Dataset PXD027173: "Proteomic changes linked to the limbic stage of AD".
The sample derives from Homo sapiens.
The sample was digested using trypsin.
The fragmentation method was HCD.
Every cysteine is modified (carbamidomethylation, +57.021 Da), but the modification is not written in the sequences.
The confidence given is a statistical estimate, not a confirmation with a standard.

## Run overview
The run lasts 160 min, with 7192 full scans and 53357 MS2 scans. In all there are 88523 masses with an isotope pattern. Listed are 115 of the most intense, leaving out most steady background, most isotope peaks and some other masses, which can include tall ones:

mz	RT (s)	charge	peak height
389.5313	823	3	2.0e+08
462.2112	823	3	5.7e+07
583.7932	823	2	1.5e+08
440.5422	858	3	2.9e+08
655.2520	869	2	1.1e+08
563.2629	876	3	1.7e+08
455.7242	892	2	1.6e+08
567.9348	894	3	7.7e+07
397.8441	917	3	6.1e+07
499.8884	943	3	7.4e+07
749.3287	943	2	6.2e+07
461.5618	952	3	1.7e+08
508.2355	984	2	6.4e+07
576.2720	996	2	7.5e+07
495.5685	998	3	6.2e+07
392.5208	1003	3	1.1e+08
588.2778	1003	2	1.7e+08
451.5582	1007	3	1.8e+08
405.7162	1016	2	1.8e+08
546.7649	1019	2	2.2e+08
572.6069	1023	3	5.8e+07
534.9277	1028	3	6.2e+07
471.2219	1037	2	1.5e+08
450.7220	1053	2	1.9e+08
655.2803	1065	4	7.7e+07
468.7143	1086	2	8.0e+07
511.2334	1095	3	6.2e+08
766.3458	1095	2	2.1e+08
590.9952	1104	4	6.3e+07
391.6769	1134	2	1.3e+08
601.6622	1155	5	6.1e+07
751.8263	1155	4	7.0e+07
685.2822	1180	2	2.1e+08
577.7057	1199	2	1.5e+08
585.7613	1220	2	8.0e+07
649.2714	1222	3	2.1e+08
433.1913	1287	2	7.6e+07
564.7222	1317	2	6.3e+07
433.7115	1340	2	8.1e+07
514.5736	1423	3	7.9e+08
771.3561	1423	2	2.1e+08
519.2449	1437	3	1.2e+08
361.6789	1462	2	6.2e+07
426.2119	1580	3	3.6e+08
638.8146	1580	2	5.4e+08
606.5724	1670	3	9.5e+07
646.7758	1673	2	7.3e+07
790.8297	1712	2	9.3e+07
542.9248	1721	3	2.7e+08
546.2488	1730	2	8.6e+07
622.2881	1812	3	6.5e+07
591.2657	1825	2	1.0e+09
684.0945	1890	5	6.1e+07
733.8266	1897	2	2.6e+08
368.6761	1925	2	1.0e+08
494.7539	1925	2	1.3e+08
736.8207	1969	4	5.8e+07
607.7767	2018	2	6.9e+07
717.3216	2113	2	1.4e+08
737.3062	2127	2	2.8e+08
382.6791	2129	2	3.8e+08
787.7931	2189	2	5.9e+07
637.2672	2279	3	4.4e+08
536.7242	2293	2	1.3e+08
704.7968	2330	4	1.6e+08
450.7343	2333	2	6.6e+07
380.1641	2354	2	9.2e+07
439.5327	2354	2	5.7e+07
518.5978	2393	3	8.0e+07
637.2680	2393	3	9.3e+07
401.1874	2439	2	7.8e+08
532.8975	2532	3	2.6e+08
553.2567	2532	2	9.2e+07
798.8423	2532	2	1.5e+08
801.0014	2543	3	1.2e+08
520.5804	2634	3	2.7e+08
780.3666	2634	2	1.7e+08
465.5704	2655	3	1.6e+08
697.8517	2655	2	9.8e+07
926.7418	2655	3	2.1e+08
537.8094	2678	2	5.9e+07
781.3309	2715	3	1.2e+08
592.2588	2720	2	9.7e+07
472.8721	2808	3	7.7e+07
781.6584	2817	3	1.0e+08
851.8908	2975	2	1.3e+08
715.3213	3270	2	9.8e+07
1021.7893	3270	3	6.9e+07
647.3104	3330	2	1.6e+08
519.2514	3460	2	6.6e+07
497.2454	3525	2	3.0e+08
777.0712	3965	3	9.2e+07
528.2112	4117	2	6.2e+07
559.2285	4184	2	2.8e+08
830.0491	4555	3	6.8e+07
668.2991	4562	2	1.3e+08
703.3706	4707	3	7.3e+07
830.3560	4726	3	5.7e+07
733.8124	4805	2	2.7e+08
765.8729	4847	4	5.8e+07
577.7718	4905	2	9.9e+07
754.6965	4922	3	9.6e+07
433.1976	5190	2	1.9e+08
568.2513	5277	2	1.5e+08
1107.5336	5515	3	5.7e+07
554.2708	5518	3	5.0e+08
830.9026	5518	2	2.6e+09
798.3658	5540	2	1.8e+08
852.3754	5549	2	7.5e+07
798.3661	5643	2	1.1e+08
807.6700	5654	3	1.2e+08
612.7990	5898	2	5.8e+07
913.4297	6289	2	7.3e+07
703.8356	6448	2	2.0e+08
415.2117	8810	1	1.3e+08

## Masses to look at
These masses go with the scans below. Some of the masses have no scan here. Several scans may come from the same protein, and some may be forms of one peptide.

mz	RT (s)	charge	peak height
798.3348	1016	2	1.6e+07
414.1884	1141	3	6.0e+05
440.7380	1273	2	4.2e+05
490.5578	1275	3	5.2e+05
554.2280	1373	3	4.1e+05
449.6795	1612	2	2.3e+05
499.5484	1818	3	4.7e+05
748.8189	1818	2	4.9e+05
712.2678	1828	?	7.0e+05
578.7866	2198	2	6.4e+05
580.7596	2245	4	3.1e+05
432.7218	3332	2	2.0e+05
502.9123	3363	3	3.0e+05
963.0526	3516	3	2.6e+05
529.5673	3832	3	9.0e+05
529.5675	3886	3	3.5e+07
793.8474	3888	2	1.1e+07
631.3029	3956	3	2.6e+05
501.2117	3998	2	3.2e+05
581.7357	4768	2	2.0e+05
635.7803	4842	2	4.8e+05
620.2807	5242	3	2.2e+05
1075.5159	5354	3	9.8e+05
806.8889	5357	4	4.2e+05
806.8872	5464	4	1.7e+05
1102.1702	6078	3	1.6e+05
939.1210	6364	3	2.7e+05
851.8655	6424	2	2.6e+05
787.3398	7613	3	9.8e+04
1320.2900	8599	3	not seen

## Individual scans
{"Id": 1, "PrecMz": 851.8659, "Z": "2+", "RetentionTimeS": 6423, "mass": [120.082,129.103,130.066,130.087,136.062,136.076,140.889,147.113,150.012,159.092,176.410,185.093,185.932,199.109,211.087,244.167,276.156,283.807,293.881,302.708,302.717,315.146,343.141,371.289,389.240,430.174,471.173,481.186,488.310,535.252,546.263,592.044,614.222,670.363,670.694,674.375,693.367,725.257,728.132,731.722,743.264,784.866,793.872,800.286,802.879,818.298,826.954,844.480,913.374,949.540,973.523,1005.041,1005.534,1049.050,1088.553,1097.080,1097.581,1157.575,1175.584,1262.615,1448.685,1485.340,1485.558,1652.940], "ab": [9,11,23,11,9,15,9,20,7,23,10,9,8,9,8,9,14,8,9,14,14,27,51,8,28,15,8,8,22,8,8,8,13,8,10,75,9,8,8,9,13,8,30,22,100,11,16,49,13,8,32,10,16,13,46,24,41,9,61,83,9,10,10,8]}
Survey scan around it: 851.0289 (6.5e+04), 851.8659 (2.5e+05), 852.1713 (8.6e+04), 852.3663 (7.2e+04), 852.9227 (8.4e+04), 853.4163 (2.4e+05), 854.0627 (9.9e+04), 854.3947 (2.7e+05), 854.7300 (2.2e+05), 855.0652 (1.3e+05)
What it could be: {"S[Phospho]SWSSDEGIGEVLEK": 0.55, "SS[Phospho]WSSDEGIGEVLEK": 0.45}
Source protein: Transmembrane protein 94 (TMEM94, Q12767)
Fragment matches (best match): y1 at 147.113; y2 at 276.156; y3 at 389.240; y4 at 488.310; y6 at 674.375; y8 at 844.480; y9 at 973.523; y10 at 1088.553; y11 at 1175.584; y12 at 1262.615; y13 at 1448.685; y1-H2O at 129.103; y1-NH3 at 130.087; y11-H2O at 1157.575; b3-H3PO4 at 343.141; b4-H3PO4 at 430.174; b8-H3PO4 at 818.298; prec-H3PO4^2 at 802.879; W immonium at 159.092

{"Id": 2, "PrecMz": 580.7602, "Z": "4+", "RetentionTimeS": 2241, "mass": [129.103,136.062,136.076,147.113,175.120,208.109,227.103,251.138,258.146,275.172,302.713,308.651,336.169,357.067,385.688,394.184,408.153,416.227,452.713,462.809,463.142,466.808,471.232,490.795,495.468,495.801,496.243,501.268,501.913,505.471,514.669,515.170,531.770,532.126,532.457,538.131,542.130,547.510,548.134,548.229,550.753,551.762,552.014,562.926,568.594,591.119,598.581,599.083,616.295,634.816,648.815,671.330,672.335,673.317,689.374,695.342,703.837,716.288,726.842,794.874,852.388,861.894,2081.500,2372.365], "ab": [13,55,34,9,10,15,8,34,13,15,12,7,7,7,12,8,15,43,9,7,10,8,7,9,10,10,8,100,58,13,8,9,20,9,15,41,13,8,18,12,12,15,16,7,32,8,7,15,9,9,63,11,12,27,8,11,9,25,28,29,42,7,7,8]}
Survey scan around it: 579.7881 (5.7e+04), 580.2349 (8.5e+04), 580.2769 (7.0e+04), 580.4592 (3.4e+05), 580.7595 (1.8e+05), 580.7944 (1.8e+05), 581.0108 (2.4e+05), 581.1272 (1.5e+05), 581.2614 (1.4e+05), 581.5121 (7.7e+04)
What it could be: {"GDREEEVERPVSS[Phospho]PGDPEQK": 0.70, "GDREEEVERPVS[Phospho]SPGDPEQK": 0.20}
Source protein: Zinc finger ZZ-type and EF-hand domain-containing protein 1 (ZZEF1, O43149)
Fragment matches (best match): y1 at 147.113; y2 at 275.172; y4 at 501.268; y4^2 at 251.138; y5 at 616.295; y5^2 at 308.651; y6 at 673.317; y7^2 at 385.688; b6 at 716.288; b9^2 at 550.753; b11^2 at 648.815; y1-H2O at 129.103; y2-NH3 at 258.146; b13-H3PO4^2 at 726.842

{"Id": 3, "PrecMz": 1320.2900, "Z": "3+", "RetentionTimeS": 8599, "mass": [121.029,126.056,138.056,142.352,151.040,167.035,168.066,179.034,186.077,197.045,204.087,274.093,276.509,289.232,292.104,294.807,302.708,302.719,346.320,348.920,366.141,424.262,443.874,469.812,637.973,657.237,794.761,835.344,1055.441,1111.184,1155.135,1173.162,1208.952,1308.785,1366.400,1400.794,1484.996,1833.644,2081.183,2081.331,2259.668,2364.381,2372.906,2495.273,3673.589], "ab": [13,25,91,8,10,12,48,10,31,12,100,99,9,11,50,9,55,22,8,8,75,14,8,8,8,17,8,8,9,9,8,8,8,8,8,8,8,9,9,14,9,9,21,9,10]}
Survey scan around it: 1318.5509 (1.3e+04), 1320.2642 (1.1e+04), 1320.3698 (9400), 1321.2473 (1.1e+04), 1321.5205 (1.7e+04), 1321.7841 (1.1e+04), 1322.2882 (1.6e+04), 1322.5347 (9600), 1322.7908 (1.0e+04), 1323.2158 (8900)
What it could be: no reliable match

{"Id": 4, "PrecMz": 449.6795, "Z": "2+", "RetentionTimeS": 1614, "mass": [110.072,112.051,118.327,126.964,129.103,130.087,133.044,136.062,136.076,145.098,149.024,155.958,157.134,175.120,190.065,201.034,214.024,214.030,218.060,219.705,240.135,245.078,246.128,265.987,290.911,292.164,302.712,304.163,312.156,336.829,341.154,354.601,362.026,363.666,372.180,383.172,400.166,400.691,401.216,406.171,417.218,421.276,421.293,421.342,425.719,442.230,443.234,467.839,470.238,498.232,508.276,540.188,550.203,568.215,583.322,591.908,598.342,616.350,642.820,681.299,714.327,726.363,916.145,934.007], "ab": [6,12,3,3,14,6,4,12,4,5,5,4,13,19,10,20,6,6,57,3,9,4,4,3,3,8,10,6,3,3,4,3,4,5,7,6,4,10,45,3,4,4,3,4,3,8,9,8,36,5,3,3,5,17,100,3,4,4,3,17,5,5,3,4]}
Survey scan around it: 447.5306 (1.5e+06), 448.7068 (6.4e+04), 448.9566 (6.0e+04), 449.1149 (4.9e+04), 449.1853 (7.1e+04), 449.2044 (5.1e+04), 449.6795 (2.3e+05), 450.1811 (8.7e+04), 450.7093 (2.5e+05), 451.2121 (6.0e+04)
What it could be: {"GCLS[Phospho]PER": 0.99}
Source protein: Stomatin-like protein 1 (STOML1, Q9UBI4)
Fragment matches: y1 at 175.120; y2 at 304.163; y3 at 401.216; y4 at 568.215; y5 at 681.299; y5^2 at 341.154; b2 at 218.060; y4-H3PO4 at 470.238; y4-H2O at 550.203; y5-H3PO4 at 583.322; y5-H3PO4^2 at 292.164; y6-H3PO4^2 at 372.180; b4-H3PO4 at 400.166; a2 at 190.065; prec-H3PO4^2 at 400.691; C(cam) immonium at 133.044

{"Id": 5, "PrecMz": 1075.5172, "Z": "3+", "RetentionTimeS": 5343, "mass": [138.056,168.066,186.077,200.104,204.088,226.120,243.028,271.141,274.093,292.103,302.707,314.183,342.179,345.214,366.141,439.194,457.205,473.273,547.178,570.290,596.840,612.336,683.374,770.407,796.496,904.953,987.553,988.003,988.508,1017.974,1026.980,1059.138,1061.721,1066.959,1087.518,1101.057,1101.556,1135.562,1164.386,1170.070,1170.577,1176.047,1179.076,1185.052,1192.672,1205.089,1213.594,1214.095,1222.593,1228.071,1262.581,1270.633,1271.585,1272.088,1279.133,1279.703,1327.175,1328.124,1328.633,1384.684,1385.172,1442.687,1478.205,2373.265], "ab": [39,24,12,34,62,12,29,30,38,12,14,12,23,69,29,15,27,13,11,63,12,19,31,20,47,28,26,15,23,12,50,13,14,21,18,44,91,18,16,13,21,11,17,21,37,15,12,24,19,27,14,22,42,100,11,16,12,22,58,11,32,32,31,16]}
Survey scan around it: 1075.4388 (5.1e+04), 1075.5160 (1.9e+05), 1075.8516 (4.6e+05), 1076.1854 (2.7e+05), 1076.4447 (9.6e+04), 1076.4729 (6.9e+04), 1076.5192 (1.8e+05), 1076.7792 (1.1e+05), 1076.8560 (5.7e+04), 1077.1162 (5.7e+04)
What it could be: {"GAAAADLLSSS[Phospho]PESQHGGTQSPGGGQPLLQPTK": 0.90}
Source protein: Tyrosine-protein phosphatase non-receptor type 23 (PTPN23, Q9H3S7)
Fragment matches: y3 at 345.214; y4 at 473.273; y7 at 796.496; y12 at 1192.672; y12^2 at 596.840; y13 at 1279.703; y20^2 at 988.003; y22^2 at 1101.057; y24^2 at 1228.071; y25^2 at 1271.585; y26^2 at 1328.124; b3 at 200.104; b4 at 271.141; b5 at 342.179; b6 at 457.205; b7 at 570.290; b8 at 683.374; b9 at 770.407; y23-H3PO4^2 at 1135.562; y23-NH3^2 at 1176.047; y24-H3PO4^2 at 1179.076; y25-H3PO4^2 at 1222.593; y25-H2O^2 at 1262.581; y26-H3PO4^2 at 1279.133; b6-H2O at 439.194; a5 at 314.183; internal QP at 226.120; y20^2 M+1 at 988.508; y22^2 M+1 at 1101.556; y25^2 M+1 at 1272.088; y26^2 M+1 at 1328.633

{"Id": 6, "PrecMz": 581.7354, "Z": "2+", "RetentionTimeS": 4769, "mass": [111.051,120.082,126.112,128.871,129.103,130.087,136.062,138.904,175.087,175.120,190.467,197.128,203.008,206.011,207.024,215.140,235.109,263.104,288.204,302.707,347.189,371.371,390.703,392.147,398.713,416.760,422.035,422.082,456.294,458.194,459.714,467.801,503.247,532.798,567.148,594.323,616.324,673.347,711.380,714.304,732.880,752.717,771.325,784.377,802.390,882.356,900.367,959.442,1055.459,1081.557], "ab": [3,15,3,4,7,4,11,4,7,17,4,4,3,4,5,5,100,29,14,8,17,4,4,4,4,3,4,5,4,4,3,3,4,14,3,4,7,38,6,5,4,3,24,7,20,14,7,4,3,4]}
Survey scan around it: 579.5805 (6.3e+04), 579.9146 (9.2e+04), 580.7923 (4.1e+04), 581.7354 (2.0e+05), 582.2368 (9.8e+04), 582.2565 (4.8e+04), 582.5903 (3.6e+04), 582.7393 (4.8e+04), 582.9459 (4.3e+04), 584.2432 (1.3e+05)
What it could be: {"DFEGCS[Phospho]VLR": 0.99}
Source protein: Tyrosine-protein phosphatase non-receptor type 23 (PTPN23, Q9H3S7)
Fragment matches: y1 at 175.120; y2 at 288.204; y5 at 714.304; y6 at 771.325; y7 at 900.367; b2 at 263.104; b3 at 392.147; y4-H3PO4 at 456.294; y5-H3PO4 at 616.324; y6-H3PO4 at 673.347; y7-H3PO4 at 802.390; y7-H2O at 882.356; a2 at 235.109; F immonium at 120.082

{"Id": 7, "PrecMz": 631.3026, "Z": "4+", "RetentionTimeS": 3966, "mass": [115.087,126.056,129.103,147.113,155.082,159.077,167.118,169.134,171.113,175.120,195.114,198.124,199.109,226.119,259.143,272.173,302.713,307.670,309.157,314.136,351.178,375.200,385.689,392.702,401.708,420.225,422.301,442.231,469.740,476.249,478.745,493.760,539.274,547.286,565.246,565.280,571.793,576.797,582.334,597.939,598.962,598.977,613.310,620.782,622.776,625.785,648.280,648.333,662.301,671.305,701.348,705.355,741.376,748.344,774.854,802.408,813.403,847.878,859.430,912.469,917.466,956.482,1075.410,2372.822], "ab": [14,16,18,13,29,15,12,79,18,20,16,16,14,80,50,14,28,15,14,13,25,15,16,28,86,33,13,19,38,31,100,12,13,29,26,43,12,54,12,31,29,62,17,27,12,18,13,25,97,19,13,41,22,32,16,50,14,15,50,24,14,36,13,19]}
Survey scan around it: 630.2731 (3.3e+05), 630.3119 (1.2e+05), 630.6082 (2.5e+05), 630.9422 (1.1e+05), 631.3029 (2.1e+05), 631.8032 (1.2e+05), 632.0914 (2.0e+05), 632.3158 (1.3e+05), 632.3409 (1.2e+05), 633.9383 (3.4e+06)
What it could be: no peptide assigned

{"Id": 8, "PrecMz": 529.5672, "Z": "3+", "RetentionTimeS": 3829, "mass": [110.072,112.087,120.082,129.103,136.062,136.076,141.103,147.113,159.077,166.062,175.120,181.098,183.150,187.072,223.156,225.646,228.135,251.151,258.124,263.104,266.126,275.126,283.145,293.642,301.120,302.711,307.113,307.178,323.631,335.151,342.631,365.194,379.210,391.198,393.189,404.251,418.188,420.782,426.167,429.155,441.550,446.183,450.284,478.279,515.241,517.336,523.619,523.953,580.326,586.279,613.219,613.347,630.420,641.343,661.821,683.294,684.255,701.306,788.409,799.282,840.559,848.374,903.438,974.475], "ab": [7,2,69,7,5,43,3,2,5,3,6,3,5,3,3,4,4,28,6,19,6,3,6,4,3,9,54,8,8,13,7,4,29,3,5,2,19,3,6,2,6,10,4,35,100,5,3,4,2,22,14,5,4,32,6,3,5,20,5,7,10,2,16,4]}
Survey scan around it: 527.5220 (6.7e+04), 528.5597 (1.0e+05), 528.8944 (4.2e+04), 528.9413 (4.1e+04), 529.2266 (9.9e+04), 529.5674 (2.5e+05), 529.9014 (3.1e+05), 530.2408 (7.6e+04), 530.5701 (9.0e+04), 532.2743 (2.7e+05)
What it could be: {"LHQVYFDAPT[Phospho]CR": 0.99}
Source protein: Synaptophysin (SYP, P08247)
Fragment matches: y1 at 175.120; y2 at 335.151; y4 at 613.219; y4^2 at 307.113; y5 at 684.255; y5^2 at 342.631; y6 at 799.282; y10^3 at 446.183; b2 at 251.151; b3 at 379.210; b4 at 478.279; b5 at 641.343; b6 at 788.409; b7 at 903.438; b8 at 974.475; y3-H3PO4 at 418.188; y4-H3PO4 at 515.241; y4-H3PO4^2 at 258.124; y5-H3PO4 at 586.279; y5-H3PO4^2 at 293.642; y6-H3PO4 at 701.306; y7-H3PO4 at 848.374; a2 at 223.156; a4 at 450.284; a5 at 613.347; internal DA-CO at 159.077; internal DA at 187.072; internal QV at 228.135; internal FD at 263.104; internal HQ at 266.126; internal HQV at 365.194; internal QVY at 391.198; internal YFD at 426.167; H immonium at 110.072; R-NH3 immonium at 112.087; F immonium at 120.082; Y immonium at 136.076

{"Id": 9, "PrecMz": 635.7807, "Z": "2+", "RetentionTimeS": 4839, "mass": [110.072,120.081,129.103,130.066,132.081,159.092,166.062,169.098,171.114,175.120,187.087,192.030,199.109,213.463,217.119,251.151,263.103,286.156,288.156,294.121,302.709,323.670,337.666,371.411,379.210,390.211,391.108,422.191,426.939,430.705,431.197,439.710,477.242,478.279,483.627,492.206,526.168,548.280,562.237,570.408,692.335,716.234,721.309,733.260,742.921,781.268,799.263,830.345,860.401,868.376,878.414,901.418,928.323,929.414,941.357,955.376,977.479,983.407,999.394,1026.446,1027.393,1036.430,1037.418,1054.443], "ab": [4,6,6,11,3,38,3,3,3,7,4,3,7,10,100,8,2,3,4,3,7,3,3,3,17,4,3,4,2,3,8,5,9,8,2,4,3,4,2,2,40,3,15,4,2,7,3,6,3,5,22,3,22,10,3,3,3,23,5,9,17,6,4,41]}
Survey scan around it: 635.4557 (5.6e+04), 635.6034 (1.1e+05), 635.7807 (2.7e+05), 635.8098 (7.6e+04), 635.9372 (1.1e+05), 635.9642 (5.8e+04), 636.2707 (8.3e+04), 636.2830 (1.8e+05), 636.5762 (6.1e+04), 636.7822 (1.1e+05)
Against scan 8, the neutral mass is about 316.13 Da lighter. Shared peaks include that scan's b2, b3 and b4.
What it could be: {"LHQVY[Phospho]FDAPT": 0.99}
Source protein: Synaptophysin (SYP, P08247)
Fragment matches: y2 at 217.119; y3 at 288.156; b2 at 251.151; b3 at 379.210; b4 at 478.279; b5 at 721.309; b6 at 868.376; b7 at 983.407; b7^2 at 492.206; b8 at 1054.443; y2-H2O at 199.109; b8-H2O at 1036.430; b8-NH3 at 1037.418; a8 at 1026.446; internal AP at 169.098; internal FD at 263.103; internal Y[Phospho]F at 391.108; internal FDAP at 431.197; H immonium at 110.072; F immonium at 120.081

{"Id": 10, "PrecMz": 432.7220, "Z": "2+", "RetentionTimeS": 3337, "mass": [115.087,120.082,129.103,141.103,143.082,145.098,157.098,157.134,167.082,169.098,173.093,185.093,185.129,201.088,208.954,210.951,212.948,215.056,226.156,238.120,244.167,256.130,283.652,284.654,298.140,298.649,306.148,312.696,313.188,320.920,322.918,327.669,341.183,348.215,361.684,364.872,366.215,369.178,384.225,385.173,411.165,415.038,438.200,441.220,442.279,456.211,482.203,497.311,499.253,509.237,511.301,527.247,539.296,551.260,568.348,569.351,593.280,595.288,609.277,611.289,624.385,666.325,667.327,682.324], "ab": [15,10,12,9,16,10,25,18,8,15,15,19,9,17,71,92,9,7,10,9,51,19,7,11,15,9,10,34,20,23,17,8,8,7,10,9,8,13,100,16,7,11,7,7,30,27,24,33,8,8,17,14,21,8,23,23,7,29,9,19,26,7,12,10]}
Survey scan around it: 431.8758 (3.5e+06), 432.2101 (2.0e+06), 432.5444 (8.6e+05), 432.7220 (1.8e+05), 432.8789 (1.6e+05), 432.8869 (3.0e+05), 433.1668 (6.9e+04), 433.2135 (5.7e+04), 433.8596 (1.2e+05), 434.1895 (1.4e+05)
What it could be: {"AALS[Phospho]PLGR": 0.90}
Source protein: Paraneoplastic antigen Ma6E (PNMA6E, A0A0J9YXQ4) (or a close relative)
Fragment matches: y4 at 442.279; y5 at 609.277; y6^2 at 361.684; b2 at 143.082; y5-H3PO4 at 511.301; y6-H3PO4 at 624.385; y6-H3PO4^2 at 312.696; y7-H3PO4^2 at 348.215; a2 at 115.087

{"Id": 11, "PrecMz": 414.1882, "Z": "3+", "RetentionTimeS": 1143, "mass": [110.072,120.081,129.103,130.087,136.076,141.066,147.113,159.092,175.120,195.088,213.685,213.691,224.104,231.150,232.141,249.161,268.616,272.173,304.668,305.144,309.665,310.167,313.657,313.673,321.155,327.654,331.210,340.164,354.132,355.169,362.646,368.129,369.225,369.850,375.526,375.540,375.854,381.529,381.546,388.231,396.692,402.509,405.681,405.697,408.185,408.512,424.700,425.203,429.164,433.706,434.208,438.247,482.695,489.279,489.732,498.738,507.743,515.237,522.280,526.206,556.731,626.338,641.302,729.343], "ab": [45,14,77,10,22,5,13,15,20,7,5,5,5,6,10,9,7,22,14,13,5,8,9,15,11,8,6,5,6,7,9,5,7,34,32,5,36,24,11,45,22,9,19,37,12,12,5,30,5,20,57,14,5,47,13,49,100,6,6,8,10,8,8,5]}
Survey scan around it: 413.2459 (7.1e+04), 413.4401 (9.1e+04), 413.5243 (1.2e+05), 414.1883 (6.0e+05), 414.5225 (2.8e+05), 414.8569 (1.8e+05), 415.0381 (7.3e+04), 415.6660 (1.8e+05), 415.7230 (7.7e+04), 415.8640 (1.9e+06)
What it could be: {"KFGS[Phospho]DHTGVGR": 0.99}
Source protein: Shiftless antiviral inhibitor of ribosomal frameshifting protein (SHFL, Q9NUL5)
Fragment matches: y1 at 175.120; y2 at 232.141; y3 at 331.210; y4 at 388.231; y5 at 489.279; y6 at 626.338; y6^2 at 313.673; y10^2 at 556.731; y6-H2O^2 at 304.668; y8-H3PO4^2 at 405.697; y9-H3PO4^2 at 434.208; y10-H3PO4^2 at 507.743; b6-H3PO4^2 at 327.654; b6-NH3^2 at 368.129; prec-H3PO4^3 at 381.529; prec-H2O^3 at 408.185; prec-NH3^3 at 408.512; H immonium at 110.072; F immonium at 120.081

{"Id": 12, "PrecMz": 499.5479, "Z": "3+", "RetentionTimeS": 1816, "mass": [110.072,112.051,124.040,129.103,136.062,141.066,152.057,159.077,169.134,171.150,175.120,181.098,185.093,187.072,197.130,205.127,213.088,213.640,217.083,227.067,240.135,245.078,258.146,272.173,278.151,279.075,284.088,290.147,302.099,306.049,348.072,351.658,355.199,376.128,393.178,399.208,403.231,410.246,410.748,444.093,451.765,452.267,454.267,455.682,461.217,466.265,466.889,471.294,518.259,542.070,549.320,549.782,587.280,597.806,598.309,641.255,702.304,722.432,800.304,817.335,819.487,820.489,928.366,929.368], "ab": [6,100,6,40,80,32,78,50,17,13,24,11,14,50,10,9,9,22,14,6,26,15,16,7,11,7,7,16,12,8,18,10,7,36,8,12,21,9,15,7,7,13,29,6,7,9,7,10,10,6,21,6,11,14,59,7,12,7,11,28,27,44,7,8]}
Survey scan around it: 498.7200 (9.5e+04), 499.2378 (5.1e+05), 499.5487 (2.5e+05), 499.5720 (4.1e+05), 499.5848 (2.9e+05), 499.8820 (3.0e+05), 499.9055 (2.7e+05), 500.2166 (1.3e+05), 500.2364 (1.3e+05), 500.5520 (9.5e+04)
What it could be: {"KEPVQDDS[Phospho]DLDR": 0.99}
Source protein: Cytoplasmic dynein 1 intermediate chain 1 (DYNC1I1, O14576)
Fragment matches: y1 at 175.120; y2 at 290.147; y3 at 403.231; y4 at 518.259; b2 at 258.146; b3 at 355.199; b4 at 454.267; y5-H3PO4 at 587.280; y6-H3PO4 at 702.304; y6-H3PO4^2 at 351.658; y7-H3PO4 at 817.335; b2-H2O at 240.135; prec-H3PO4^3 at 466.889

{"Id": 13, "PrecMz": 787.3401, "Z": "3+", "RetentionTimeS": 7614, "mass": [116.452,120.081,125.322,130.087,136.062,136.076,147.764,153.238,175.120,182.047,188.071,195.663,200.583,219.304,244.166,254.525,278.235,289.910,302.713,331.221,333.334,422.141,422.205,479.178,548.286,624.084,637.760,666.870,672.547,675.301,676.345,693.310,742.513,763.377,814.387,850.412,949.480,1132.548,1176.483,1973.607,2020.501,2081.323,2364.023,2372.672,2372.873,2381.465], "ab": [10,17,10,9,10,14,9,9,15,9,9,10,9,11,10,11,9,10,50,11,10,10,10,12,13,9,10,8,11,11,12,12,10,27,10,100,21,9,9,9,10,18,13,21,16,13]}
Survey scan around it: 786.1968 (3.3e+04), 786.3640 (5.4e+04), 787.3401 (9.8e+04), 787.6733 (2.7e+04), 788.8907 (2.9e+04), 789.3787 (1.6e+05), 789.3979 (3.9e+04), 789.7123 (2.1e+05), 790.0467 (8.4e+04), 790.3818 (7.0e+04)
What it could be: {"FSEDTLSS[Phospho]YTEAVSSQEMLR": 0.30, "FSEDTLSSYT[Phospho]EAVSSQEMLR": 0.30, "FSEDTLS[Phospho]SYTEAVSSQEMLR": 0.15, "FSEDTLSSY[Phospho]TEAVSSQEMLR": 0.10}
Source protein: Transmembrane protein 94 (TMEM94, Q12767)
Fragment matches (best match): y1 at 175.120; y4 at 548.286; y5 at 676.345; y6 at 763.377; y7 at 850.412; y8 at 949.480; b4 at 479.178; b6 at 693.310; b6-H2O at 675.301; F immonium at 120.081; Y immonium at 136.076

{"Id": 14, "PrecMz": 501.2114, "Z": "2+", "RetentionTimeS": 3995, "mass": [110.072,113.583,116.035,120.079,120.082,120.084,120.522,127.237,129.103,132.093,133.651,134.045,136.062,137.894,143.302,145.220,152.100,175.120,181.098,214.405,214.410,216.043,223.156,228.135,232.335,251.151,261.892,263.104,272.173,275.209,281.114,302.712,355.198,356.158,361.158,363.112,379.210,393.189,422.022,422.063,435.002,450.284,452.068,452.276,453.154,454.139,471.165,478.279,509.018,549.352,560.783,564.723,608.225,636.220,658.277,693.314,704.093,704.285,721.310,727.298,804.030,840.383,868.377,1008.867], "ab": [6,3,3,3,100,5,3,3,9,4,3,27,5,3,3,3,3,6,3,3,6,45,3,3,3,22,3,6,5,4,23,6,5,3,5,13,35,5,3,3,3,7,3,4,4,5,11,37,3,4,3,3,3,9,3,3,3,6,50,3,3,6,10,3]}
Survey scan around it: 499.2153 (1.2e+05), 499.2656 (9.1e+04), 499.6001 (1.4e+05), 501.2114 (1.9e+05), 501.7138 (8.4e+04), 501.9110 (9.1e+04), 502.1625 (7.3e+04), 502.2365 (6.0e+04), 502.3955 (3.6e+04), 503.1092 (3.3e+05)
Against scan 9, this peptide measures about 269.14 Da lighter. Recurring here: scan 9's b2, b3, b4, b5 and b6.
What it could be: {"LHQVY[Phospho]FD": 0.95}
Source protein: Synaptophysin (SYP, P08247)
Fragment matches: y1 at 134.045; y2 at 281.114; b2 at 251.151; b3 at 379.210; b4 at 478.279; b5 at 721.310; b5^2 at 361.158; b6 at 868.377; y1-H2O at 116.035; y2-H2O at 263.104; b5-NH3 at 704.285; a2 at 223.156; a4 at 450.284; a5 at 693.314; a6 at 840.383; internal QV at 228.135; internal QVY[Phospho] at 471.165; internal HQVY[Phospho] at 608.225; H immonium at 110.072; F immonium at 120.082; Y(ph) immonium at 216.043

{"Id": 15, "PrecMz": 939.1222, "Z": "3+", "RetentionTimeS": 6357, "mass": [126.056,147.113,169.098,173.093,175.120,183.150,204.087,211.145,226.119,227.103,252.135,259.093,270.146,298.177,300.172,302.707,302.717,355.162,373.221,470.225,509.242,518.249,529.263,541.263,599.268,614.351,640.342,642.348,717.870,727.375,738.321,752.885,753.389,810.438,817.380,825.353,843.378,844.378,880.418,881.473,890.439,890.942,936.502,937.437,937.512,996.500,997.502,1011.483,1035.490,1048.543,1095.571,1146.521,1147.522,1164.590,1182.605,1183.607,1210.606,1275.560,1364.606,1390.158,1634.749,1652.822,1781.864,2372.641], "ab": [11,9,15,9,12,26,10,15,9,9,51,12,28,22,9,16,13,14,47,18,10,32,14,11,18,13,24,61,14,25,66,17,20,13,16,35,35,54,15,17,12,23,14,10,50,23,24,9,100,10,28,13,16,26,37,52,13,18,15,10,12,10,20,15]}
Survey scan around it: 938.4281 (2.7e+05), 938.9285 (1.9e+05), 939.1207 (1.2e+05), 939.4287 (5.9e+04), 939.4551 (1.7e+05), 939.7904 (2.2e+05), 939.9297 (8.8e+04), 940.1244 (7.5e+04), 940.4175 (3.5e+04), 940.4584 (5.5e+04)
What it could be: {"LPSSSGLPAADVSPATAEEPLSPST[Phospho]PTR": 0.70, "LPSSSGLPAADVSPATAEEPLSPS[Phospho]TPTR": 0.25}
Source protein: Zinc finger ZZ-type and EF-hand domain-containing protein 1 (ZZEF1, O43149)
Fragment matches (best match): y1 at 175.120; y3 at 373.221; y6 at 738.321; y7 at 825.353; y9 at 1035.490; y9^2 at 518.249; y12 at 1364.606; y15^2 at 817.380; b2 at 211.145; b3 at 298.177; b6 at 529.263; b7 at 642.348; b9 at 810.438; b10 at 881.473; b11 at 996.500; b12 at 1095.571; b13 at 1182.605; y6-H3PO4 at 640.342; y7-H3PO4 at 727.375; y9-H3PO4 at 937.512; y9-H2O^2 at 509.242; y10-H2O at 1146.521; y11-H2O at 1275.560; y25-H3PO4^2 at 1210.606; b13-H2O at 1164.590; a2 at 183.150; a7 at 614.351; internal PA at 169.098; internal AT at 173.093; internal EP at 227.103; internal PAT-H2O at 252.135; internal EE at 259.093; internal PAT at 270.146; internal PAAD at 355.162; internal PATAE at 470.225; internal PAADVS at 541.263; internal PATAEE at 599.268; b11 M+1 at 997.502; y10-H2O M+1 at 1147.522; b13 M+1 at 1183.607

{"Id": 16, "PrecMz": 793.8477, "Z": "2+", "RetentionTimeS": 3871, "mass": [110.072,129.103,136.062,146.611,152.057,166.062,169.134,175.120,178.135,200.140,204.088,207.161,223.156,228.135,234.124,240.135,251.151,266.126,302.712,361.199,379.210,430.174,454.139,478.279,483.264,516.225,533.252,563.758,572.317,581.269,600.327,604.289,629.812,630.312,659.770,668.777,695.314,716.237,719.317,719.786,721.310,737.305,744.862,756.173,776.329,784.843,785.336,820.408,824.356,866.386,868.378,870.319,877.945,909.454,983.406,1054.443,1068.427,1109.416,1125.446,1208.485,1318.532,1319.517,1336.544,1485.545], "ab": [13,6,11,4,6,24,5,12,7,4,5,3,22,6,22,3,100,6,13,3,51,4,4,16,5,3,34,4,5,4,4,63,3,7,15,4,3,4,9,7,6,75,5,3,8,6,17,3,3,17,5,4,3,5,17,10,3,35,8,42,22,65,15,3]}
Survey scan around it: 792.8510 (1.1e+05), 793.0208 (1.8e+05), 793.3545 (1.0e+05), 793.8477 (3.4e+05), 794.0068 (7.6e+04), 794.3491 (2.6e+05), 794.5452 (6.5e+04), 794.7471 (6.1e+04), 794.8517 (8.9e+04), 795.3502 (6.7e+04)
The same neutral mass as scan 8, in a different charge state. A modification may sit on another residue here, which would move the fragments between the two sites. Shared peaks include that scan's b2, b3, b4 and y1.
What it could be: {"LHQVY[Phospho]FDAPTCR": 0.99}
Source protein: Synaptophysin (SYP, P08247)
Fragment matches: y1 at 175.120; y4 at 533.252; y5 at 604.289; y6 at 719.317; y7 at 866.386; y8 at 1109.416; y9 at 1208.485; y10 at 1336.544; y10^2 at 668.777; y11^2 at 737.305; b2 at 251.151; b3 at 379.210; b4 at 478.279; b5 at 721.310; b6 at 868.378; b7 at 983.406; b8 at 1054.443; y4-NH3 at 516.225; y10-H2O at 1318.532; y10-NH3 at 1319.517; y10-H2O^2 at 659.770; b3-H2O at 361.199; a2 at 223.156; prec-H3PO4^2 at 744.862; prec-H2O^2 at 784.843; prec-NH3^2 at 785.336; internal QV-CO at 200.140; internal QV at 228.135; internal HQ at 266.126; internal APTC at 430.174; H immonium at 110.072

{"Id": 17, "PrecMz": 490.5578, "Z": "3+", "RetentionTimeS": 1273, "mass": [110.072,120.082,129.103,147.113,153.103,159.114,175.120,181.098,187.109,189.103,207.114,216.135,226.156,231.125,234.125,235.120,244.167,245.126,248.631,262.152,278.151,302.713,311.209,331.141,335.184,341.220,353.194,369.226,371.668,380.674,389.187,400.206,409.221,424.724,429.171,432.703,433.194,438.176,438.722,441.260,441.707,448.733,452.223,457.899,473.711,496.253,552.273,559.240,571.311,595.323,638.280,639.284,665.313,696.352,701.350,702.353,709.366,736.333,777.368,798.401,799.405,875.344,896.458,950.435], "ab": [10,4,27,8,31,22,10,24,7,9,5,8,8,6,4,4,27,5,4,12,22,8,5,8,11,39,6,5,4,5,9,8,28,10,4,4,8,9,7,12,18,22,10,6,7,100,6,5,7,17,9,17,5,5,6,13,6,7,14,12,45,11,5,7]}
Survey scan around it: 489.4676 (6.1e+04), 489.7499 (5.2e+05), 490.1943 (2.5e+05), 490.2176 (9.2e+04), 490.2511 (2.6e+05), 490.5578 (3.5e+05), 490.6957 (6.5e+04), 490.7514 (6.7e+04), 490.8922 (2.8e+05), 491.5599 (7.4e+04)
What it could be: {"SKHPS[Phospho]GSNVSFSR": 0.75, "SKHPSGS[Phospho]NVSFSR": 0.20}
Source protein: Transmembrane protein 94 (TMEM94, Q12767)
Fragment matches (best match): y1 at 175.120; y2 at 262.152; y3 at 409.221; y4 at 496.253; y4^2 at 248.631; y5 at 595.323; y6 at 709.366; y10^2 at 559.240; b2 at 216.135; b3 at 353.194; b8 at 875.344; b8^2 at 438.176; y2-NH3 at 245.126; b3-H2O at 335.184; b8-H3PO4 at 777.368; b8-H3PO4^2 at 389.187; b8-H2O^2 at 429.171; b9-H3PO4^2 at 438.722; prec-H3PO4^3 at 457.899; H immonium at 110.072; F immonium at 120.082

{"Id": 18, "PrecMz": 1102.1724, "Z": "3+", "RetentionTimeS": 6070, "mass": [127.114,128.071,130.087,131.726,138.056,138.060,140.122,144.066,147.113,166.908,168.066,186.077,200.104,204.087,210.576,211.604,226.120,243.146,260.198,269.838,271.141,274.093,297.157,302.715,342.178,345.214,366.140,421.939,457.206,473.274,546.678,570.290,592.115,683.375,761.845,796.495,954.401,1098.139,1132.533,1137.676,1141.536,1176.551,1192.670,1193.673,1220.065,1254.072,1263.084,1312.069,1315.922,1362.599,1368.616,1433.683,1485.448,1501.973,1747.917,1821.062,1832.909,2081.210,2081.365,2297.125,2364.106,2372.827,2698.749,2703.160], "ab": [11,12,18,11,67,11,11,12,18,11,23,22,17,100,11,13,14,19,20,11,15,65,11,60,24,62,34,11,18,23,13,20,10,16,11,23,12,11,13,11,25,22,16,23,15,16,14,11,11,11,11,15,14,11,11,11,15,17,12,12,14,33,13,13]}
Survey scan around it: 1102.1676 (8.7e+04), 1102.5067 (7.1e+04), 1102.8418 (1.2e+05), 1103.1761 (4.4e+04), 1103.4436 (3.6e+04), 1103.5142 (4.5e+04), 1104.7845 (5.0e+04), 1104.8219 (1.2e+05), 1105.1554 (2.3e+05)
What it could be: {"GAAAADLLSSS[Phospho]PESQHGGTQS[Phospho]PGGGQPLLQPTK": 0.30, "GAAAADLLSS[Phospho]SPESQHGGTQS[Phospho]PGGGQPLLQPTK": 0.15, "GAAAADLLS[Phospho]SSPESQHGGTQS[Phospho]PGGGQPLLQPTK": 0.10, "GAAAADLLSSSPESQHGGT[Phospho]QS[Phospho]PGGGQPLLQPTK": 0.10, "another sequence or form": 0.35}
Source protein: Tyrosine-protein phosphatase non-receptor type 23 (PTPN23, Q9H3S7), if the peptide is right
Fragment matches (best match): y1 at 147.113; y3 at 345.214; y4 at 473.274; y7 at 796.495; y12 at 1192.670; b3 at 200.104; b4 at 271.141; b5 at 342.178; b6 at 457.206; b7 at 570.290; b8 at 683.375; y1-NH3 at 130.087; y22-NH3^2 at 1132.533; a4 at 243.146

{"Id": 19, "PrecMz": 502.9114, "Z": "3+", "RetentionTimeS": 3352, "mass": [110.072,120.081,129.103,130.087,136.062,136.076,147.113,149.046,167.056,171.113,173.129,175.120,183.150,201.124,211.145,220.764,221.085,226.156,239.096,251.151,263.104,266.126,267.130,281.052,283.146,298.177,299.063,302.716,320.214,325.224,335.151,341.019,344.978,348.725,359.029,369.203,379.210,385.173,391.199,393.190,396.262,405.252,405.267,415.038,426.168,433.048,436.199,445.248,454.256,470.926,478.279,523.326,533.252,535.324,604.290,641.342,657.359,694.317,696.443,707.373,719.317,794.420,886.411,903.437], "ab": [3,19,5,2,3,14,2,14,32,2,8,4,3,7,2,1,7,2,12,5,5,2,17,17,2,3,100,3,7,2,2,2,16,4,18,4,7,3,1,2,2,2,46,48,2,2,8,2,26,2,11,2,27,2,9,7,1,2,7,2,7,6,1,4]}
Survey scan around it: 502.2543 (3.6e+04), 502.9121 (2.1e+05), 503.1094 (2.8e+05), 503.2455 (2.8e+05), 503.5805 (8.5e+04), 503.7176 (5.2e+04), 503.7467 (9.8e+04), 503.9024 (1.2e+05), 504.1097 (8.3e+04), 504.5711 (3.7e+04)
Against scan 8, this peptide measures about 79.97 Da lighter. Recurring here: that scan's b2, b3, b4, b5, b7, y1 and y2. Shifted by that mass, divided by the ion's charge: scan 8's y4 to 533.252, y4^2 to 267.130, y5 to 604.290, y6 to 719.317.
What it could be: {"LHQVYFDAPTCR": 0.99}
Source protein: Synaptophysin (SYP, P08247)
Fragment matches: y1 at 175.120; y2 at 335.151; y3 at 436.199; y4 at 533.252; y4^2 at 267.130; y5 at 604.290; y6 at 719.317; b2 at 251.151; b3 at 379.210; b4 at 478.279; b5 at 641.342; b7 at 903.437; b7-NH3 at 886.411; internal DAPT at 385.173; internal QVY at 391.199; internal YFD at 426.168; H immonium at 110.072; F immonium at 120.081; Y immonium at 136.076

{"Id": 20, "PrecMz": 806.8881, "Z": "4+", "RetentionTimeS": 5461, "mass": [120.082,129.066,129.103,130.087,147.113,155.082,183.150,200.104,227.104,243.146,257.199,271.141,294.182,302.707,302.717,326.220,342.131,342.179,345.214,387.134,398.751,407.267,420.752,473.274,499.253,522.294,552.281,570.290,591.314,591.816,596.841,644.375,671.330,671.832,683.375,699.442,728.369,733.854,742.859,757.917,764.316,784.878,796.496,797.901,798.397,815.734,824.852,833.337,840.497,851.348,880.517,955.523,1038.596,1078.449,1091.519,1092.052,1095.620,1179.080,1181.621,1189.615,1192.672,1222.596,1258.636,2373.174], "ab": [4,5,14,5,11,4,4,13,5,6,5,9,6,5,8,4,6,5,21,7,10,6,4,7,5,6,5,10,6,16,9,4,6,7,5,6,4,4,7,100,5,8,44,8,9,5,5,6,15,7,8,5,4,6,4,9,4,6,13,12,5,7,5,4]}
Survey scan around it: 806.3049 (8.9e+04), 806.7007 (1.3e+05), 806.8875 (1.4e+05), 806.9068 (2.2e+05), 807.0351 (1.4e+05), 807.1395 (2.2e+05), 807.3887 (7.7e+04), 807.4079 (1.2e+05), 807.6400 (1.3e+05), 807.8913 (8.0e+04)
Same neutral mass as scan 5, at another charge, but 2 min later. A modification may sit on another residue here, which would move the fragments between the two sites. Recurring here: that scan's b5, b7, b8, y3, y4, y7, y12 and y12^2.
What it could be: {"GAAAADLLSSSPESQHGGTQS[Phospho]PGGGQPLLQPTK": 0.55, "GAAAADLLSSSPES[Phospho]QHGGTQSPGGGQPLLQPTK": 0.20, "GAAAADLLSSS[Phospho]PESQHGGTQSPGGGQPLLQPTK": 0.15, "GAAAADLLSSSPESQHGGT[Phospho]QSPGGGQPLLQPTK": 0.10}
Source protein: Tyrosine-protein phosphatase non-receptor type 23 (PTPN23, Q9H3S7)
Fragment matches (best match): y1 at 147.113; y3 at 345.214; y4 at 473.274; y6 at 699.442; y7 at 796.496; y7^2 at 398.751; y10 at 1038.596; y11 at 1095.620; y12 at 1192.672; y12^2 at 596.841; b2 at 129.066; b3 at 200.104; b4 at 271.141; b5 at 342.179; b7 at 570.290; b8 at 683.375; y1-H2O at 129.103; y1-NH3 at 130.087; y13-H2O^2 at 671.330; y13-NH3^2 at 671.832; y22-H3PO4^2 at 1092.052; y24-H3PO4^2 at 1179.080; y25-H3PO4^2 at 1222.596; b7-H2O at 552.281; a4 at 243.146

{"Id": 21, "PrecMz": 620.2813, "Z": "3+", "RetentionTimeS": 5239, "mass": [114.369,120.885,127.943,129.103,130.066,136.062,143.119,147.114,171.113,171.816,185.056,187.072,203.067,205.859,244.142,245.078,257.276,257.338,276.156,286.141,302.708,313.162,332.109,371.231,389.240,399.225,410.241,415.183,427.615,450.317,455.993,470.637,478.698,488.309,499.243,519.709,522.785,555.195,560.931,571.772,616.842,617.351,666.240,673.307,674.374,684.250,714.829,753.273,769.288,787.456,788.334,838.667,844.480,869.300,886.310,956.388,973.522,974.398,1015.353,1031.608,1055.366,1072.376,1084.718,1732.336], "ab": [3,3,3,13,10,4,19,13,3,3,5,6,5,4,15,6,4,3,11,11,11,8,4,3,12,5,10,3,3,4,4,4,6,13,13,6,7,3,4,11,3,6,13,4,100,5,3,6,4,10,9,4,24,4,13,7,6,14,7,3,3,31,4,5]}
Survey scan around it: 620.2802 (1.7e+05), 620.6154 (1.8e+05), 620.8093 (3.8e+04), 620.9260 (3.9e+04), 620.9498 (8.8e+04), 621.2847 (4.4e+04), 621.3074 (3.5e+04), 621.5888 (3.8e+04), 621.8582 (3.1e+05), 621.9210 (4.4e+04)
What it could be: {"RSS[Phospho]WSSDEGIGEVLEK": 0.80, "RS[Phospho]SWSSDEGIGEVLEK": 0.15}
Source protein: Transmembrane protein 94 (TMEM94, Q12767)
Fragment matches (best match): y1 at 147.114; y2 at 276.156; y3 at 389.240; y4 at 488.309; y5 at 617.351; y6 at 674.374; y7 at 787.456; y8 at 844.480; y9 at 973.522; b2 at 244.142; b5 at 684.250; b7 at 886.310; b8 at 1015.353; b9 at 1072.376; y1-H2O at 129.103; y2-NH3^2 at 130.066; y3-H2O at 371.231; b3-H3PO4 at 313.162; b4-H3PO4 at 499.243; b5-H2O at 666.240; b6-H3PO4 at 673.307; b6-H2O at 753.273; b7-H3PO4 at 788.334; b9-H3PO4 at 974.398; internal GI-CO at 143.119; internal GI at 171.113; internal SD-H2O at 185.056; internal EG at 187.072; internal SD at 203.067; internal DE at 245.078; internal GEV at 286.141; internal SDE at 332.109; internal IGEV at 399.225; internal DEGI at 415.183

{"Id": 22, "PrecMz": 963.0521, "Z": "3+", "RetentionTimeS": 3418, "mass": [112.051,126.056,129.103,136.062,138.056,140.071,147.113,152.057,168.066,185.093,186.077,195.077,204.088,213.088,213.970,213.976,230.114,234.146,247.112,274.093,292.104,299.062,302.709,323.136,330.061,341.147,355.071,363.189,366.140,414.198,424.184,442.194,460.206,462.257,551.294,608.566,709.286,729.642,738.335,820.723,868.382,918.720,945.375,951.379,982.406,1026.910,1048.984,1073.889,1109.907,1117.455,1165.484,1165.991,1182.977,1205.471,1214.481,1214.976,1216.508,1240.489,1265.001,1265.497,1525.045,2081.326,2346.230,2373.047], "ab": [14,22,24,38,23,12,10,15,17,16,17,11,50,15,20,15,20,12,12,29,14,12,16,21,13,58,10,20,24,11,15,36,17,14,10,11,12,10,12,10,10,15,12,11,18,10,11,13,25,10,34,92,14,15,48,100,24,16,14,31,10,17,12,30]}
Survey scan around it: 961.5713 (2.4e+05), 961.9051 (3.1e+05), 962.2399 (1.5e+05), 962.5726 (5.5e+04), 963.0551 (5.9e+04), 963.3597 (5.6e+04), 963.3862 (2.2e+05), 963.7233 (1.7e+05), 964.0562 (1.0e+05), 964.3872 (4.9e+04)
What it could be: {"ETQTPLATHQS[Phospho]EEDEEDEEM[Oxidation]VESK": 0.65, "ETQTPLAT[Phospho]HQSEEDEEDEEM[Oxidation]VESK": 0.25}
Source protein: Cytoplasmic dynein 1 intermediate chain 1 (DYNC1I1, O14576)
Fragment matches (best match): y1 at 147.113; y2 at 234.146; y3 at 363.189; y4 at 462.257; y6 at 738.335; y8 at 982.406; y10 at 1240.489; y17^2 at 1073.889; y20^2 at 1214.481; y21^2 at 1265.001; b4 at 460.206; y1-H2O at 129.103; y20-H3PO4^2 at 1165.484; y20-H2O^2 at 1205.471; b2-H2O at 213.088; b3-H2O at 341.147; b4-H2O at 442.194; y20-H3PO4^2 M+1 at 1165.991; y20^2 M+1 at 1214.976; y21^2 M+1 at 1265.497

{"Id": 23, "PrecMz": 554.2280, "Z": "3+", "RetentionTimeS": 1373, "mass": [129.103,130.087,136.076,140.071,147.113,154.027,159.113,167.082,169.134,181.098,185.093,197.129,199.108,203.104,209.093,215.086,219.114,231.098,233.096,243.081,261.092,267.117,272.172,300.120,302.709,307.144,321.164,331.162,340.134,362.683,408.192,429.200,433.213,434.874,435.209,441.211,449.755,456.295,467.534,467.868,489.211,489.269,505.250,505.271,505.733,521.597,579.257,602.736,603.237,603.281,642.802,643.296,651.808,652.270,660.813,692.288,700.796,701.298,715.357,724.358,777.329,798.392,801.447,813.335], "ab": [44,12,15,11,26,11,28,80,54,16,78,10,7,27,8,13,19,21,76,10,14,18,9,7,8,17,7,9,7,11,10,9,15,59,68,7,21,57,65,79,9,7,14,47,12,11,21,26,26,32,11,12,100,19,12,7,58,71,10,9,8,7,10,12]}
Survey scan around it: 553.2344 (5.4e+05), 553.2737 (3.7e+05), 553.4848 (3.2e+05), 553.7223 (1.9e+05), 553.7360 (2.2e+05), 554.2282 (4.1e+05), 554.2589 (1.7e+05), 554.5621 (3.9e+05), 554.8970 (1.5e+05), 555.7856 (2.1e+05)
What it could be: {"EMPVCRQT[Phospho]GNTCK": 0.99}
Source protein: Synaptophysin (SYP, P08247)
Fragment matches: y1 at 147.113; y2 at 307.144; y3 at 408.192; y5 at 579.257; y9^2 at 602.736; y10^2 at 652.270; y11^2 at 700.796; y11^3 at 467.534; b2 at 261.092; y1-H2O at 129.103; y1-NH3 at 130.087; y10-H3PO4^2 at 603.281; y11-H3PO4^2 at 651.808; y11-NH3^2 at 692.288; b2-H2O at 243.081; b3-H2O at 340.134; a2 at 233.096; y11^3 M+1 at 467.868; y9^2 M+1 at 603.237; y11^2 M+1 at 701.298

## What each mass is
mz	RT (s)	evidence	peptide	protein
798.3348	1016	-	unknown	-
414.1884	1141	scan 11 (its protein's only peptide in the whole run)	KFGS[Phospho]DHTGVGR	SHFL (rests on one peptide)
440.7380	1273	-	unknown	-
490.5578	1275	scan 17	SKHPS[Phospho]GSNVSFSR (site uncertain)	TMEM94
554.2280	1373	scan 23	EMPVCRQT[Phospho]GNTCK	SYP
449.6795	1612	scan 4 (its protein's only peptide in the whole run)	GCLS[Phospho]PER	STOML1 (rests on one peptide)
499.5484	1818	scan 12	KEPVQDDS[Phospho]DLDR	DYNC1I1
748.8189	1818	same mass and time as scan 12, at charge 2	KEPVQDDS[Phospho]DLDR	DYNC1I1
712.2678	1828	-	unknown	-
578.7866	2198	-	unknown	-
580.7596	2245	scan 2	GDREEEVERPVSS[Phospho]PGDPEQK (site uncertain)	ZZEF1
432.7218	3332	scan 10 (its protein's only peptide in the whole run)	AALS[Phospho]PLGR	PNMA6E (or a close relative) (rests on one peptide)
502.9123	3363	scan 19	LHQVYFDAPTCR	SYP
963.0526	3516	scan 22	ETQTPLATHQS[Phospho]EEDEEDEEM[Oxidation]VESK (site uncertain)	DYNC1I1
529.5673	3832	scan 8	LHQVYFDAPT[Phospho]CR	SYP
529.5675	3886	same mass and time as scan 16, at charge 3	LHQVY[Phospho]FDAPTCR	SYP
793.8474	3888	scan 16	LHQVY[Phospho]FDAPTCR	SYP
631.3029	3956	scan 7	unknown	-
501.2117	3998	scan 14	LHQVY[Phospho]FD	SYP
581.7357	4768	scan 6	DFEGCS[Phospho]VLR	PTPN23
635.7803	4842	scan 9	LHQVY[Phospho]FDAPT	SYP
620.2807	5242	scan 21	RSS[Phospho]WSSDEGIGEVLEK (site uncertain)	TMEM94
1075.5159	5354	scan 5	GAAAADLLSSS[Phospho]PESQHGGTQSPGGGQPLLQPTK	PTPN23
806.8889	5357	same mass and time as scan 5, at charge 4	GAAAADLLSSS[Phospho]PESQHGGTQSPGGGQPLLQPTK	PTPN23
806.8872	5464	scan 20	GAAAADLLSSSPESQHGGTQS[Phospho]PGGGQPLLQPTK (site uncertain)	PTPN23
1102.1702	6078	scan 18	GAAAADLLSSS[Phospho]PESQHGGTQS[Phospho]PGGGQPLLQPTK (only a guess)	PTPN23, if the peptide is right
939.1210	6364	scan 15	LPSSSGLPAADVSPATAEEPLSPST[Phospho]PTR (site uncertain)	ZZEF1
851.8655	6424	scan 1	S[Phospho]SWSSDEGIGEVLEK (site uncertain)	TMEM94
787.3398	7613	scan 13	FSEDTLSS[Phospho]YTEAVSSQEMLR (site uncertain)	TMEM94
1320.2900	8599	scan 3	unknown	-

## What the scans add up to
- Scans 1, 13, 17 and 21: 4 peptides of Transmembrane protein 94 (TMEM94, Q12767). These scans cover residues 361-380, 509-521 and 796-811 of its 1356 residues.
- Scans 2 and 15: 2 peptides of Zinc finger ZZ-type and EF-hand domain-containing protein 1 (ZZEF1, O43149). These scans cover residues 1497-1524 and 2432-2451 of its 2961 residues.
- Scans 5, 6 and 20: 2 peptides of Tyrosine-protein phosphatase non-receptor type 23 (PTPN23, Q9H3S7). These scans cover residues 61-69 and 1113-1145 of its 1636 residues. Scan 18 may belong here too.
- Scans 8, 9, 14, 16, 19 and 23: 4 peptides of Synaptophysin (SYP, P08247). These scans cover residues 77-88 and 179-191 of its 313 residues.
- Scans 12 and 22: 2 peptides of Cytoplasmic dynein 1 intermediate chain 1 (DYNC1I1, O14576). These scans cover residues 43-54 and 169-192 of its 645 residues.